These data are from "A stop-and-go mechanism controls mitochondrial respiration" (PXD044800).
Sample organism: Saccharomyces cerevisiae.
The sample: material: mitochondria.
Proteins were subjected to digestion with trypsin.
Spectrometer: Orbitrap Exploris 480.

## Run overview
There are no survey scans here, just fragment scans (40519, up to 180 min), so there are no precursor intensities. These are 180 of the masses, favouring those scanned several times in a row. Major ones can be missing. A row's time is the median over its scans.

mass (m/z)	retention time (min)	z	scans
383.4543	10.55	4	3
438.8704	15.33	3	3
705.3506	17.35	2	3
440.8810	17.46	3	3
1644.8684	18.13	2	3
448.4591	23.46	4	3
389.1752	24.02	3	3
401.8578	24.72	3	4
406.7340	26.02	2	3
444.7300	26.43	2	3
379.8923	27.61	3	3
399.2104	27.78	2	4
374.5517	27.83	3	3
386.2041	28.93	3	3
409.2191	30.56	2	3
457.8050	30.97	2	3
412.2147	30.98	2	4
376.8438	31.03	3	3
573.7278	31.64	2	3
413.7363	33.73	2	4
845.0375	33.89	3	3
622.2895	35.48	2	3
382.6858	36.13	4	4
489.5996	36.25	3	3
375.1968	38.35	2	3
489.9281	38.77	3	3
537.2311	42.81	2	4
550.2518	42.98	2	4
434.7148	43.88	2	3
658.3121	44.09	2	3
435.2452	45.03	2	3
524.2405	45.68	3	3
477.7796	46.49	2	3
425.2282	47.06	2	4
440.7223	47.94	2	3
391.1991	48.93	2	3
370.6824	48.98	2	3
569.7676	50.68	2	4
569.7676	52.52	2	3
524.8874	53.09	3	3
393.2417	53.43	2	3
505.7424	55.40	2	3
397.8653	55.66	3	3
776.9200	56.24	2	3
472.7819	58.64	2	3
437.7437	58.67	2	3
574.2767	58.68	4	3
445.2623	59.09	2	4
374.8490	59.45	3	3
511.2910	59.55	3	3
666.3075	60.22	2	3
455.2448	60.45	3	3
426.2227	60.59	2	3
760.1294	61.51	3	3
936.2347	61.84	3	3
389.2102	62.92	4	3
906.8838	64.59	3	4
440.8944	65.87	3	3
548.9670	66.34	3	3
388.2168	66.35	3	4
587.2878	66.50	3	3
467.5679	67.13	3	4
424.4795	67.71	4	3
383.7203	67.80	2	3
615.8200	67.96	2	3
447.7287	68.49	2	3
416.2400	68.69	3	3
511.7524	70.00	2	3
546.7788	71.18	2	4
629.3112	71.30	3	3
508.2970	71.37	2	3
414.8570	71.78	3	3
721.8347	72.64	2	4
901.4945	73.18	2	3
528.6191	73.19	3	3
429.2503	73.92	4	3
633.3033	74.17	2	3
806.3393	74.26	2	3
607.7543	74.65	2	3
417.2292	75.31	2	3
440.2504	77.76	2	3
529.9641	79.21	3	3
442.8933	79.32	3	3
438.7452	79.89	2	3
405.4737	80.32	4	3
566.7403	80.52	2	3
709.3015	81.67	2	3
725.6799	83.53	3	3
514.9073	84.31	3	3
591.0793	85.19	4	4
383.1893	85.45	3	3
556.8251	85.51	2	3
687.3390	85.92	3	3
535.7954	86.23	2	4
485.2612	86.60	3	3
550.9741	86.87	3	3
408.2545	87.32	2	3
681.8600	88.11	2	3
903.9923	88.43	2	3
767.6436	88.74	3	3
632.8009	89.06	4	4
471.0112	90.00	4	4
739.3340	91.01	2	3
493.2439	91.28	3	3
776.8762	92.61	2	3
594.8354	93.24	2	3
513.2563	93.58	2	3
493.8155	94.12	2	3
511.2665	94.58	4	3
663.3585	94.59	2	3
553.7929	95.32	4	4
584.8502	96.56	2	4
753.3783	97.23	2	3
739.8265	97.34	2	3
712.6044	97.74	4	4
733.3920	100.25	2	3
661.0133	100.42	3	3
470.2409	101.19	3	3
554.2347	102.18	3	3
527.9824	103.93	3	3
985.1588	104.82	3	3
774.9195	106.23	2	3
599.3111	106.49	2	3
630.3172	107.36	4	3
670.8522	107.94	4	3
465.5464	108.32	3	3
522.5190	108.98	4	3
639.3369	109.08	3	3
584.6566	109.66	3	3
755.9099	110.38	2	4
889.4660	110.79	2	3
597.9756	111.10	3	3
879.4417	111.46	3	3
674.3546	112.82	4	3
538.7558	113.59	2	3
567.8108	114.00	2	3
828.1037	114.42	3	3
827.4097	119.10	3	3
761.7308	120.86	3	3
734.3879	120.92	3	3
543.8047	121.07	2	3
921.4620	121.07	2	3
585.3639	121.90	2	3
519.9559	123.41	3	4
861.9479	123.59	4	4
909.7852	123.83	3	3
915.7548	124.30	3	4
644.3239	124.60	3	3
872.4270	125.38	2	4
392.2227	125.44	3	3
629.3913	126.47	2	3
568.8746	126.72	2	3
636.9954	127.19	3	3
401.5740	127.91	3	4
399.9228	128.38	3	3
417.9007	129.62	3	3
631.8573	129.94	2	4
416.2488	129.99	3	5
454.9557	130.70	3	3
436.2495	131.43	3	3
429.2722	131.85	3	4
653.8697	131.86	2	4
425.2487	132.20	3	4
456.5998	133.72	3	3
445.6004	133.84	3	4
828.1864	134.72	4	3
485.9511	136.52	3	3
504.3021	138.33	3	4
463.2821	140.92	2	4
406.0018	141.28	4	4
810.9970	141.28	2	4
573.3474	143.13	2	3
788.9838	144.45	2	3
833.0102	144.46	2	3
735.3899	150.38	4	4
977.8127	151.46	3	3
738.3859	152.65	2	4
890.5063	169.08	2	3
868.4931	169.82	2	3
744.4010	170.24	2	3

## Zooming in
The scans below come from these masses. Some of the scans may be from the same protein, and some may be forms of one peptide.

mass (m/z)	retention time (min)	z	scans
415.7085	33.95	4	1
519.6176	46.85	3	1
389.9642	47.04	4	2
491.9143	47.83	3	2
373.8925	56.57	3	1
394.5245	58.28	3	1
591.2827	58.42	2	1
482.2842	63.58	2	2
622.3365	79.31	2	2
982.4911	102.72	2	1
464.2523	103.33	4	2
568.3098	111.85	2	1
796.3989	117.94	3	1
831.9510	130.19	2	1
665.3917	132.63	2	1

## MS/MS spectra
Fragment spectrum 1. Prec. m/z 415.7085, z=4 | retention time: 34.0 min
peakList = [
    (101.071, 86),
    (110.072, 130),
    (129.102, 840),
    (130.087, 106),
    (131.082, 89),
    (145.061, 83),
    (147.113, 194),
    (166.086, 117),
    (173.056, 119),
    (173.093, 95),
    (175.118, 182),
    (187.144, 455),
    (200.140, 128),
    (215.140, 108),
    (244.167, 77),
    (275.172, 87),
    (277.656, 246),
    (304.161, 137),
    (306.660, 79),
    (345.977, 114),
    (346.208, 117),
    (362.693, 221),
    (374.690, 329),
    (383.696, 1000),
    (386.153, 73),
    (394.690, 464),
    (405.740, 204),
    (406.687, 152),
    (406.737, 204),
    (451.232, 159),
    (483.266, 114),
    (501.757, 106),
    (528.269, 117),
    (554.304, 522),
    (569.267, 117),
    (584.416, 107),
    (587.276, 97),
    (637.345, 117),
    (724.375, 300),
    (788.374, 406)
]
What it could be:
- AKN(deam)GAGSATLSM(ox)AHAGAK, probability 90%
Interpreted peaks: imm(H) = 110.07, y1-H2O = 129.10, y1-NH3 = 130.09, y1 = 147.11, b2 = 200.14, y3 = 275.17, y6++ = 277.66, y4 = 346.21, y8-CH4SO++ = 362.69, y8++ = 394.69, y9++ = 451.23, y5 = 483.27, y10++ = 501.76, y11-H2O++ = 528.27, y6 = 554.30, b7-H2O = 569.27, b7 = 587.28, y7-CH4SO = 637.35, y8-CH4SO = 724.38, y8 = 788.37

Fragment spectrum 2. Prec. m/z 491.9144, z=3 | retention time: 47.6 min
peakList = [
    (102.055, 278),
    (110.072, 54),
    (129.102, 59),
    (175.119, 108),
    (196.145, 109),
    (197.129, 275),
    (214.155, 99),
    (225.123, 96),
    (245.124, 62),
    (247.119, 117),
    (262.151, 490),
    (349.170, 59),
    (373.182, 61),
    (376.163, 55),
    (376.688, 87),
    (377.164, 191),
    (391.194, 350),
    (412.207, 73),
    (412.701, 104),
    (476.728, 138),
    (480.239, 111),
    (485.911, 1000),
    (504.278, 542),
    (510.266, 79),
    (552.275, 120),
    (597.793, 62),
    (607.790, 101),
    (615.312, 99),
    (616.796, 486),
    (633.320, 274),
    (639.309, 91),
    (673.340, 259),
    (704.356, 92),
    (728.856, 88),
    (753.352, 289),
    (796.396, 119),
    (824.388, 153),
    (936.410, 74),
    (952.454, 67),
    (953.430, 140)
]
What it could be:
- QLERENAELESR, probability 99%
Interpreted peaks: imm(E) = 102.06, y1 = 175.12, a2 = 214.16, b2-NH3 = 225.12, y2-NH3 = 245.12, y2 = 262.15, y3-H2O = 373.18, b6-H2O++ = 376.69, y3 = 391.19, b7-H2O++ = 412.21, b7-NH3++ = 412.70, b8-H2O++ = 476.73, precursor-H2O+++ = 485.91, y4 = 504.28, b4-NH3 = 510.27, y9++ = 552.28, b10-H2O++ = 597.79, y10-H2O++ = 607.79, y5-H2O = 615.31, y10++ = 616.80, y5 = 633.32, b5-NH3 = 639.31, y11++ = 673.34, y6 = 704.36, b6-NH3 = 753.35, b7-NH3 = 824.39, b8-H2O = 952.45, b8-NH3 = 953.43

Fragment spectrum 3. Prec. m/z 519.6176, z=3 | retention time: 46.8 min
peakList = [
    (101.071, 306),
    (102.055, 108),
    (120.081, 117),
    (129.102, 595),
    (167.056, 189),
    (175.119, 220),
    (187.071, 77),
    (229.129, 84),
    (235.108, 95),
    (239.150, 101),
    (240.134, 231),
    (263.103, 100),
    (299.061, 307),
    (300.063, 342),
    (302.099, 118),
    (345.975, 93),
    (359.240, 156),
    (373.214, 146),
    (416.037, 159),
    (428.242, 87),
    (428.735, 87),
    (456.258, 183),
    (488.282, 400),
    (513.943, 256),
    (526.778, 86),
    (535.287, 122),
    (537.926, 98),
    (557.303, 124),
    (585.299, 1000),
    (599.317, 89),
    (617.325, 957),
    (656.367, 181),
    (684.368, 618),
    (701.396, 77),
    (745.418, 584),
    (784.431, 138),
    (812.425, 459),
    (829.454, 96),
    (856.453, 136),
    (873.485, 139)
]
What it could be:
- VRAEEVQKEELAR, probability 99%
Interpreted peaks: imm(Q) = 101.07, imm(E) = 102.06, y1 = 175.12, y2-NH3 = 229.13, b2-NH3 = 239.15, y3 = 359.24, y6++ = 373.21, y7-H2O++ = 428.24, b4 = 456.26, y4 = 488.28, precursor-NH3+++ = 513.94, b9++ = 535.29, a5 = 557.30, b5 = 585.30, y5-H2O = 599.32, y5 = 617.33, b6 = 684.37, y6 = 745.42, a7 = 784.43, b7 = 812.43, y7-NH3 = 856.45, y7 = 873.49

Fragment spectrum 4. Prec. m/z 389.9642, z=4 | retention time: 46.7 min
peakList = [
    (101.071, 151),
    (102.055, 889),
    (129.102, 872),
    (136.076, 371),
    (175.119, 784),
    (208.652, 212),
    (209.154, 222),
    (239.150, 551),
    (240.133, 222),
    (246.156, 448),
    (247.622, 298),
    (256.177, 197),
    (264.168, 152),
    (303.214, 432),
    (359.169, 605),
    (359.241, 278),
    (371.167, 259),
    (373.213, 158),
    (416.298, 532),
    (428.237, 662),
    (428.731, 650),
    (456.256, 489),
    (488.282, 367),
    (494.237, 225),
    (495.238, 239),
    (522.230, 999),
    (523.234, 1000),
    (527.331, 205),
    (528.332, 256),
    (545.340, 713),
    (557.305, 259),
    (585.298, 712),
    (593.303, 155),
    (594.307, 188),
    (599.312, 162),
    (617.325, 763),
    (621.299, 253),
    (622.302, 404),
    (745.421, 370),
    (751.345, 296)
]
Same neutral mass as scan 3, in a different charge state and at about the same time. Shared peaks include scan 3's b4, b5, y1, y3, y4, y5, y6 and y6++.
What it could be:
- VRAEEVQKEELAR, probability 99%
Interpreted peaks: imm(Q) = 101.07, imm(E) = 102.06, y1 = 175.12, b2-NH3 = 239.15, y2 = 246.16, b2 = 256.18, y3 = 359.24, y6++ = 373.21, y7-H2O++ = 428.24, y7-NH3++ = 428.73, b4 = 456.26, y4 = 488.28, a5 = 557.31, b5 = 585.30, y5-H2O = 599.31, y5 = 617.33, y6 = 745.42
Looks chimeric with: SRDYVELKR, 3+, precursor 389.21. Ions: y2 = 303.21, b3 = 359.17, y3 = 416.30, b4 = 522.23, y4 = 545.34, b5 = 621.30

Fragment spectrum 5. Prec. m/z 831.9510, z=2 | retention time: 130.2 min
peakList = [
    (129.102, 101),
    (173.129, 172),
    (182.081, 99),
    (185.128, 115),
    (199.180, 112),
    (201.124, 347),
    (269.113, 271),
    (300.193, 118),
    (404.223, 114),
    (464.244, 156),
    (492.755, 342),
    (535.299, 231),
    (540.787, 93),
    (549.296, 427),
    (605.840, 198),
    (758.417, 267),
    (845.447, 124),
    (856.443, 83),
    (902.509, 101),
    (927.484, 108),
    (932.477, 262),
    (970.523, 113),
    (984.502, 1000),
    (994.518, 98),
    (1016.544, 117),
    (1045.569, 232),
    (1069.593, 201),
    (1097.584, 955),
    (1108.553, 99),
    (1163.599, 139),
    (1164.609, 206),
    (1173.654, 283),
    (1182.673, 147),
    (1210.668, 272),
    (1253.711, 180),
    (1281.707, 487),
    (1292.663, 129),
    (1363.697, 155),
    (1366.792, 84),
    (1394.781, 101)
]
What it could be:
- RGPFLGNNAGILALSY, probability 99%
Interpreted peaks: int(LS-CO) = 173.13, y1 = 182.08, int(LA) = 185.13, int(LS) = 201.12, y2 = 269.11, b9++ = 464.24, b10++ = 492.76, b11-NH3++ = 540.79, b11++ = 549.30, b12++ = 605.84, b8 = 856.44, b9 = 927.48, b10 = 984.50, a11 = 1069.59, b11 = 1097.58, a12 = 1182.67, b12 = 1210.67, a13 = 1253.71, b13 = 1281.71, a14 = 1366.79, b14 = 1394.78

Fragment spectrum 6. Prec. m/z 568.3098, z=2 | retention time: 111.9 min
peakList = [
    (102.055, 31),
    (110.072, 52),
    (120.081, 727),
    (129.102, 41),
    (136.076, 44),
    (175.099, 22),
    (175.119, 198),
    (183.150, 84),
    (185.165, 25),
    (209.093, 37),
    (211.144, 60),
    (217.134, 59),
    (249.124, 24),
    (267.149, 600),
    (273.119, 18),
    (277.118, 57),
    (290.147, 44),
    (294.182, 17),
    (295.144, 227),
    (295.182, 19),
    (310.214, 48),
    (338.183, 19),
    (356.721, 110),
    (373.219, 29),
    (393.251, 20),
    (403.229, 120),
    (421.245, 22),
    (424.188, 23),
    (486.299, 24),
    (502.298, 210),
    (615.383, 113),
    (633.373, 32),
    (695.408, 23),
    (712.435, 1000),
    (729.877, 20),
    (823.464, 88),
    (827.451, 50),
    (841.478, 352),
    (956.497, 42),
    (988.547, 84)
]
What it could be:
- FFEPIVIDR, probability 99%
Interpreted peaks: imm(E) = 102.06, imm(F) = 120.08, y1 = 175.12, int(PI-CO) = 183.15, int(PI) = 211.14, int(FE-CO) = 249.12, a2 = 267.15, y2-NH3 = 273.12, int(FE) = 277.12, y2 = 290.15, b2 = 295.14, int(PIV) = 310.21, y6++ = 356.72, y3 = 403.23, y7++ = 421.25, b3 = 424.19, y4 = 502.30, y5 = 615.38, y6-NH3 = 695.41, y6 = 712.44, y7-H2O = 823.46, y7 = 841.48, y8 = 988.55

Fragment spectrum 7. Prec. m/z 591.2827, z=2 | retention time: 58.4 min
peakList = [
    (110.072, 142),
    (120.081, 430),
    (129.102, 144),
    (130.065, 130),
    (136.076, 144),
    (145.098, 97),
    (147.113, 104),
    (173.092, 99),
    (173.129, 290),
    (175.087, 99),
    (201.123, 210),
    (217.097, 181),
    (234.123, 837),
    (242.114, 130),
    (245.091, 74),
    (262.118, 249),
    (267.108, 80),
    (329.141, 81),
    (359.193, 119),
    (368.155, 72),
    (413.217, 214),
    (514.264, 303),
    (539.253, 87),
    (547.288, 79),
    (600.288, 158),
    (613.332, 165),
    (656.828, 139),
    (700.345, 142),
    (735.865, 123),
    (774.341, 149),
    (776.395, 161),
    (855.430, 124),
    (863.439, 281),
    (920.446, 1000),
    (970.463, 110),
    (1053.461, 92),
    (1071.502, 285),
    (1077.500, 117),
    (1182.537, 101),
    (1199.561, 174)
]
What it could be:
- NFGSYVTHEK, probability 99%
Interpreted peaks: imm(H) = 110.07, imm(F) = 120.08, y1-H2O = 129.10, imm(Y) = 136.08, y1 = 147.11, int(VT-CO) = 173.13, int(VT) = 201.12, a2 = 234.12, b2-NH3 = 245.09, b2 = 262.12, int(HE) = 267.11, int(THE) = 368.16, y3 = 413.22, y4 = 514.26, y5 = 613.33, y6 = 776.40, y7 = 863.44, y8 = 920.45

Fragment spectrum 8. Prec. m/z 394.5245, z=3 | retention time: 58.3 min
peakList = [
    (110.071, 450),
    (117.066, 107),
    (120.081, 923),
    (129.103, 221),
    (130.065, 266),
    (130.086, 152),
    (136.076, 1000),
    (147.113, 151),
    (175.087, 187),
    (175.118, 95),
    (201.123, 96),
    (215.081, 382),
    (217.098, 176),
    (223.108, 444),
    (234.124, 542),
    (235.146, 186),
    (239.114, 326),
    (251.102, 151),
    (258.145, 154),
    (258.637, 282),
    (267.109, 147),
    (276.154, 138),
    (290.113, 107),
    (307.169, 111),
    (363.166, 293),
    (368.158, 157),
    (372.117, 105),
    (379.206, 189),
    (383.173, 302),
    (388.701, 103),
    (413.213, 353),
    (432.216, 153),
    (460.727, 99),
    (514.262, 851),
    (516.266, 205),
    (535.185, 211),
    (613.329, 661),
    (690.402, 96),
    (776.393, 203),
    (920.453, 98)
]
Same neutral mass as scan 7, at another charge and at about the same time. Recurring here: that scan's y1, y3, y4, y5, y6 and y8.
What it could be:
- NFGSYVTHEK, probability 99%
Interpreted peaks: imm(H) = 110.07, imm(F) = 120.08, y1-H2O = 129.10, y1-NH3 = 130.09, imm(Y) = 136.08, y1 = 147.11, int(VT) = 201.12, int(SY-CO) = 223.11, a2 = 234.12, int(TH) = 239.11, int(SY) = 251.10, y2-H2O = 258.15, int(HE) = 267.11, y2 = 276.15, y5++ = 307.17, int(THE) = 368.16, y6++ = 388.70, y3 = 413.21, y7++ = 432.22, y8++ = 460.73, y4 = 514.26, y5 = 613.33, y6 = 776.39, y8 = 920.45

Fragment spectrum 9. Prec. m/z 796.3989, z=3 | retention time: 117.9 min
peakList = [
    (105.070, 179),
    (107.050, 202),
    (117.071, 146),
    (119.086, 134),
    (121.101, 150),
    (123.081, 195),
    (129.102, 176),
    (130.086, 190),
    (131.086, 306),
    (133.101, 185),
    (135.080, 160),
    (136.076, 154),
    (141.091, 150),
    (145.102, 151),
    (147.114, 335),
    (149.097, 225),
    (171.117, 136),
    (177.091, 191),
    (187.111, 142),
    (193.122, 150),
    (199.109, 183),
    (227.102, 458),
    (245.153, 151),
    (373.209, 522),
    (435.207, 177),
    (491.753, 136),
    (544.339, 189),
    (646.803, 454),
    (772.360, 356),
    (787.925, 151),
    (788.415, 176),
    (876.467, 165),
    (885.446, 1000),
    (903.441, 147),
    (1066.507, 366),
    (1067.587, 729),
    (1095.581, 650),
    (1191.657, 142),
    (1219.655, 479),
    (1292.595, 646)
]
What it could be:
- DGNLRTDIPIPEYDEDGNLLK, probability 90%
Interpreted peaks: y1-H2O = 129.10, y1-NH3 = 130.09, imm(Y) = 136.08, y1 = 147.11, int(PE-CO) = 199.11, int(PE) = 227.10, b9++ = 491.75, y5 = 544.34, y11++ = 646.80, b7 = 772.36, y7 = 788.42, b8 = 885.45, y8 = 903.44, y9 = 1066.51, a10 = 1067.59, b10 = 1095.58, y11 = 1292.60

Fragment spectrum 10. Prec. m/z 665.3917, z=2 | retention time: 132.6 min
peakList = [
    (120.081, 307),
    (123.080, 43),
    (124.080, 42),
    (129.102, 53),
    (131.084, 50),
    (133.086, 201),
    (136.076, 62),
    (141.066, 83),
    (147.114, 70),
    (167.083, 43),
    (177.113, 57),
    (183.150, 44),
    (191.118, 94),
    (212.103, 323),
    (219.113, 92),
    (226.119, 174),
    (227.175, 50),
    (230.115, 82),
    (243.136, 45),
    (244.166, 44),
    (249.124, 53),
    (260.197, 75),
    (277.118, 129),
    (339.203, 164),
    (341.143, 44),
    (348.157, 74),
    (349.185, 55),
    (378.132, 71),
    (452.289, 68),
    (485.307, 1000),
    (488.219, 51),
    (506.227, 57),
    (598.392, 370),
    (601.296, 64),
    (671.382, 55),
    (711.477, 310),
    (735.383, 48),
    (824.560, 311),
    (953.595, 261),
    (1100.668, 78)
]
What it could be:
- GTAFEIILPQIK, probability 99%
Interpreted peaks: imm(F) = 120.08, y1-H2O = 129.10, b2-H2O = 141.07, y1 = 147.11, int(AF-CO) = 191.12, b3-H2O = 212.10, int(AF) = 219.11, int(PQ) = 226.12, int(II) = 227.18, b3 = 230.12, int(EI) = 243.14, int(FE-CO) = 249.12, y2 = 260.20, int(FE) = 277.12, int(LPQ) = 339.20, int(AFE) = 348.16, int(ILPQ) = 452.29, y4 = 485.31, b5-H2O = 488.22, b5 = 506.23, y5 = 598.39, b6-H2O = 601.30, y6 = 711.48, y7 = 824.56, y8 = 953.60, y9 = 1100.67

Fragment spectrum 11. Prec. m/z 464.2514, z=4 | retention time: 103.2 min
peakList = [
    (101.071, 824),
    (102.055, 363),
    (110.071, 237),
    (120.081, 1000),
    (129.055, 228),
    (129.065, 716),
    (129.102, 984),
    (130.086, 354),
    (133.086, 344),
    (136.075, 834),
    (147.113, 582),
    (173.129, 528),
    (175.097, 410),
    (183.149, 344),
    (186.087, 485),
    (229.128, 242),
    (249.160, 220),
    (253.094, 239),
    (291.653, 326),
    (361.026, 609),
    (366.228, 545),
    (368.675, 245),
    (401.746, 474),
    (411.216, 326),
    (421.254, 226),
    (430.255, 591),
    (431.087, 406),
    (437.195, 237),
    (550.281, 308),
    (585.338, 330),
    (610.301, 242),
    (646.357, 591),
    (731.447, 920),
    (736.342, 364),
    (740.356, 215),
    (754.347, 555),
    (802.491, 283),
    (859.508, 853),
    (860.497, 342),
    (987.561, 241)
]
What it could be:
- GKHDTAGSIGAGALT(-h2o)GALFK, probability 35%
- other, probability 65%
Interpreted peaks: int(AG-CO) = 101.07, imm(H) = 110.07, imm(F) = 120.08, int(AG) = 129.07, y1-H2O = 129.10, y1-NH3 = 130.09, y1 = 147.11, int(GAG) = 186.09, int(HD) = 253.09, y7++ = 366.23, b8-H2O++ = 368.68, y8++ = 401.75, y9-H2O++ = 421.25, y9++ = 430.26, y13-H2O++ = 585.34, b6 = 610.30, y7 = 731.45, b8-H2O = 736.34, b8 = 754.35, y8 = 802.49, y9 = 859.51, y11 = 987.56

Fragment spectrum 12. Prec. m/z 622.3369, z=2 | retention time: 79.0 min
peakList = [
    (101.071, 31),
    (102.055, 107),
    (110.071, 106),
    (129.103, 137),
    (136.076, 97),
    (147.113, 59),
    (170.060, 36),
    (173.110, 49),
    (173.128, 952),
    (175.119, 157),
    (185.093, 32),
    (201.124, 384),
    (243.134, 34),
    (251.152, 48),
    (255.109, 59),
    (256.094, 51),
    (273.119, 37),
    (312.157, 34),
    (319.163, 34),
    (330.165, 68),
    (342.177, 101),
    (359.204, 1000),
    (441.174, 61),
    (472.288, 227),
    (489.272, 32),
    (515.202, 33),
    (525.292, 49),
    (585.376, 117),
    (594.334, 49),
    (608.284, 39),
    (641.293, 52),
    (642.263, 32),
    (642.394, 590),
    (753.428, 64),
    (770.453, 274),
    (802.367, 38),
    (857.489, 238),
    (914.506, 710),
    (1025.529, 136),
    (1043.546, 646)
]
What it could be:
- SLEGSQGLIPSR, probability 99%
Interpreted peaks: imm(Q) = 101.07, imm(E) = 102.06, a2 = 173.13, y1 = 175.12, int(PS) = 185.09, b2 = 201.12, int(LE) = 243.13, int(GSQ-H2O) = 255.11, int(GSQ) = 273.12, b3-H2O = 312.16, b3 = 330.17, y3-NH3 = 342.18, y3 = 359.20, y4 = 472.29, y5 = 585.38, b7-H2O = 641.29, y6 = 642.39, y7-NH3 = 753.43, y7 = 770.45, y8 = 857.49, y9 = 914.51, y10-H2O = 1025.53, y10 = 1043.55

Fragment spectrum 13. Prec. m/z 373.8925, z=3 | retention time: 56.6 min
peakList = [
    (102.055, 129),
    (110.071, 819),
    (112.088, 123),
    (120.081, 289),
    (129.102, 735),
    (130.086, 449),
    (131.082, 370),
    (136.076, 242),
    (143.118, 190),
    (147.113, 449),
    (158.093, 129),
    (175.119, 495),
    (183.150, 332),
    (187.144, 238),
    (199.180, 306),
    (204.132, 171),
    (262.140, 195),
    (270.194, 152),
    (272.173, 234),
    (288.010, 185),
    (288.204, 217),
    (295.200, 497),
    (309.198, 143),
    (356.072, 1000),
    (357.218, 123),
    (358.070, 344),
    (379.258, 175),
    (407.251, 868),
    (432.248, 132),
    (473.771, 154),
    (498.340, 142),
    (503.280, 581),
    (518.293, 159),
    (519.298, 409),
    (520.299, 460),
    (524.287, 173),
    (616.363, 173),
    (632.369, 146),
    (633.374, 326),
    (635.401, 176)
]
What it could be:
- RLHPLAGLDK, probability 99%
Interpreted peaks: imm(H) = 110.07, imm(R-NH3) = 112.09, y1-H2O = 129.10, y1-NH3 = 130.09, y1 = 147.11, b3++ = 204.13, y2 = 262.14, b2 = 270.19, b5++ = 309.20, y7++ = 357.22, a3 = 379.26, b3 = 407.25, y4 = 432.25, y9-NH3++ = 473.77, y5 = 503.28, y6 = 616.36

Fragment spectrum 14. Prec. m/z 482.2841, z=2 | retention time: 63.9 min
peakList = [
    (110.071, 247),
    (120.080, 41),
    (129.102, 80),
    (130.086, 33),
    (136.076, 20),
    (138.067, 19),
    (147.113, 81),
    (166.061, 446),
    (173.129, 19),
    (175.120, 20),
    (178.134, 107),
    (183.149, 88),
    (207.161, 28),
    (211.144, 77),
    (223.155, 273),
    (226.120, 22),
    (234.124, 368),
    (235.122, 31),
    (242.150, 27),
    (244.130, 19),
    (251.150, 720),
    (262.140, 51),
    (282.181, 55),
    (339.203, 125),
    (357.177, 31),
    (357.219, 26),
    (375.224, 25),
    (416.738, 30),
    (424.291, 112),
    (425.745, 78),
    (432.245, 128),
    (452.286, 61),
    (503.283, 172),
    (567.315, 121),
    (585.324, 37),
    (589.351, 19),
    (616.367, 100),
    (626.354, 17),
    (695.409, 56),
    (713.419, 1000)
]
Compared with scan 13, this peptide measures about 156.10 Da lighter. Shared peaks include that scan's y1, y2, y4, y5, y6 and y7++. Shifted by that mass: that scan's b3 to 251.15 (b2 here).
What it could be:
- LHPLAGLDK, probability 99%
Interpreted peaks: imm(H) = 110.07, y1-H2O = 129.10, y1-NH3 = 130.09, y1 = 147.11, int(PL-CO) = 183.15, int(PL) = 211.14, a2 = 223.16, int(LAG) = 242.15, y2-H2O = 244.13, b2 = 251.15, y2 = 262.14, int(PLA) = 282.18, int(PLAG) = 339.20, int(AGLD) = 357.18, y7++ = 357.22, y3 = 375.22, y8-H2O++ = 416.74, y8++ = 425.75, y4 = 432.25, int(PLAGL) = 452.29, y5 = 503.28, int(PLAGLD) = 567.32, b6 = 589.35, y6 = 616.37, y7-H2O = 695.41, y7 = 713.42

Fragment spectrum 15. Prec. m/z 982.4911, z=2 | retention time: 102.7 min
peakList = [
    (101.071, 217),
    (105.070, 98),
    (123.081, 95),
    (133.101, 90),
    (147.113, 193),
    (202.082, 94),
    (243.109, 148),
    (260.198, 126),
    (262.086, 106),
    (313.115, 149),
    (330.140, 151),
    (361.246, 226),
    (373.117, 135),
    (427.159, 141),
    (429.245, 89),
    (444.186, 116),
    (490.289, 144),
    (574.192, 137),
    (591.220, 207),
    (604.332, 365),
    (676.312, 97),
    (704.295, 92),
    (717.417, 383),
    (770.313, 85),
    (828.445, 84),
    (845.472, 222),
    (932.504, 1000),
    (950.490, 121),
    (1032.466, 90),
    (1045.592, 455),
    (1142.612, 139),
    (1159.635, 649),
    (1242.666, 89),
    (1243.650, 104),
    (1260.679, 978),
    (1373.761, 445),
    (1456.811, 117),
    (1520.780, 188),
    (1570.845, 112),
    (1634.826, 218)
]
What it could be:
- SNQNM(ox)LTNLSQLNETLK, probability 99%
Interpreted peaks: imm(Q) = 101.07, y1 = 147.11, b2 = 202.08, int(NQ) = 243.11, y2 = 260.20, int(NM(ox)) = 262.09, b3-NH3 = 313.12, b3 = 330.14, y3 = 361.25, b4-NH3 = 427.16, b4 = 444.19, y4 = 490.29, b5-NH3 = 574.19, b5 = 591.22, y5 = 604.33, a6 = 676.31, b6 = 704.30, y6 = 717.42, y7-NH3 = 828.45, y7 = 845.47, y8 = 932.50, precursor-CH4SO++ = 950.49, b9 = 1032.47, y9 = 1045.59, y10-NH3 = 1142.61, y10 = 1159.64, y11-H2O = 1242.67, y11-NH3 = 1243.65, y11 = 1260.68, y12 = 1373.76, y13-CH4SO = 1456.81, y13 = 1520.78, y14-CH4SO = 1570.85, y14 = 1634.83

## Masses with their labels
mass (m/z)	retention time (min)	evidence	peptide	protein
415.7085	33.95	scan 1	AKN(deam)GAGSATLSM(ox)AHAGAK	MDH1
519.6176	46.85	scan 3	VRAEEVQKEELAR	CBP4
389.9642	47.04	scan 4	VRAEEVQKEELAR	CBP4
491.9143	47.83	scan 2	QLERENAELESR	-
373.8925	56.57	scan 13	RLHPLAGLDK	TIM23
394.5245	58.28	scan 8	NFGSYVTHEK	DYN2
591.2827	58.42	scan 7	NFGSYVTHEK	DYN2
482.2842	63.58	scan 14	LHPLAGLDK	TIM23
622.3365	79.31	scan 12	SLEGSQGLIPSR	TIM23
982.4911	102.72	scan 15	SNQNM(ox)LTNLSQLNETLK	MIC60
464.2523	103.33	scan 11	GKHDTAGSIGAGALT(-h2o)GALFK (only a guess)	TIM23, if the peptide is right
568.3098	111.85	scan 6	FFEPIVIDR	ECM19
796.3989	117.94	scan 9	DGNLRTDIPIPEYDEDGNLLK	ECM19
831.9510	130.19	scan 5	RGPFLGNNAGILALSY	TIM23
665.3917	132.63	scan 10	GTAFEIILPQIK	YFR045W (or a close relative)

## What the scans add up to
- Scans 5, 12, 13 and 14: 4 peptides of Mitochondrial import inner membrane translocase subunit TIM23 (TIM23, P32897). These scans cover residues 57-66, 80-91 and 144-159 of its 222 residues. Scan 11 may belong here too.
- Scans 6 and 9: 2 peptides of Protein ECM19 (ECM19, Q06011). These scans cover residues 56-64 and 68-88 of its 112 residues.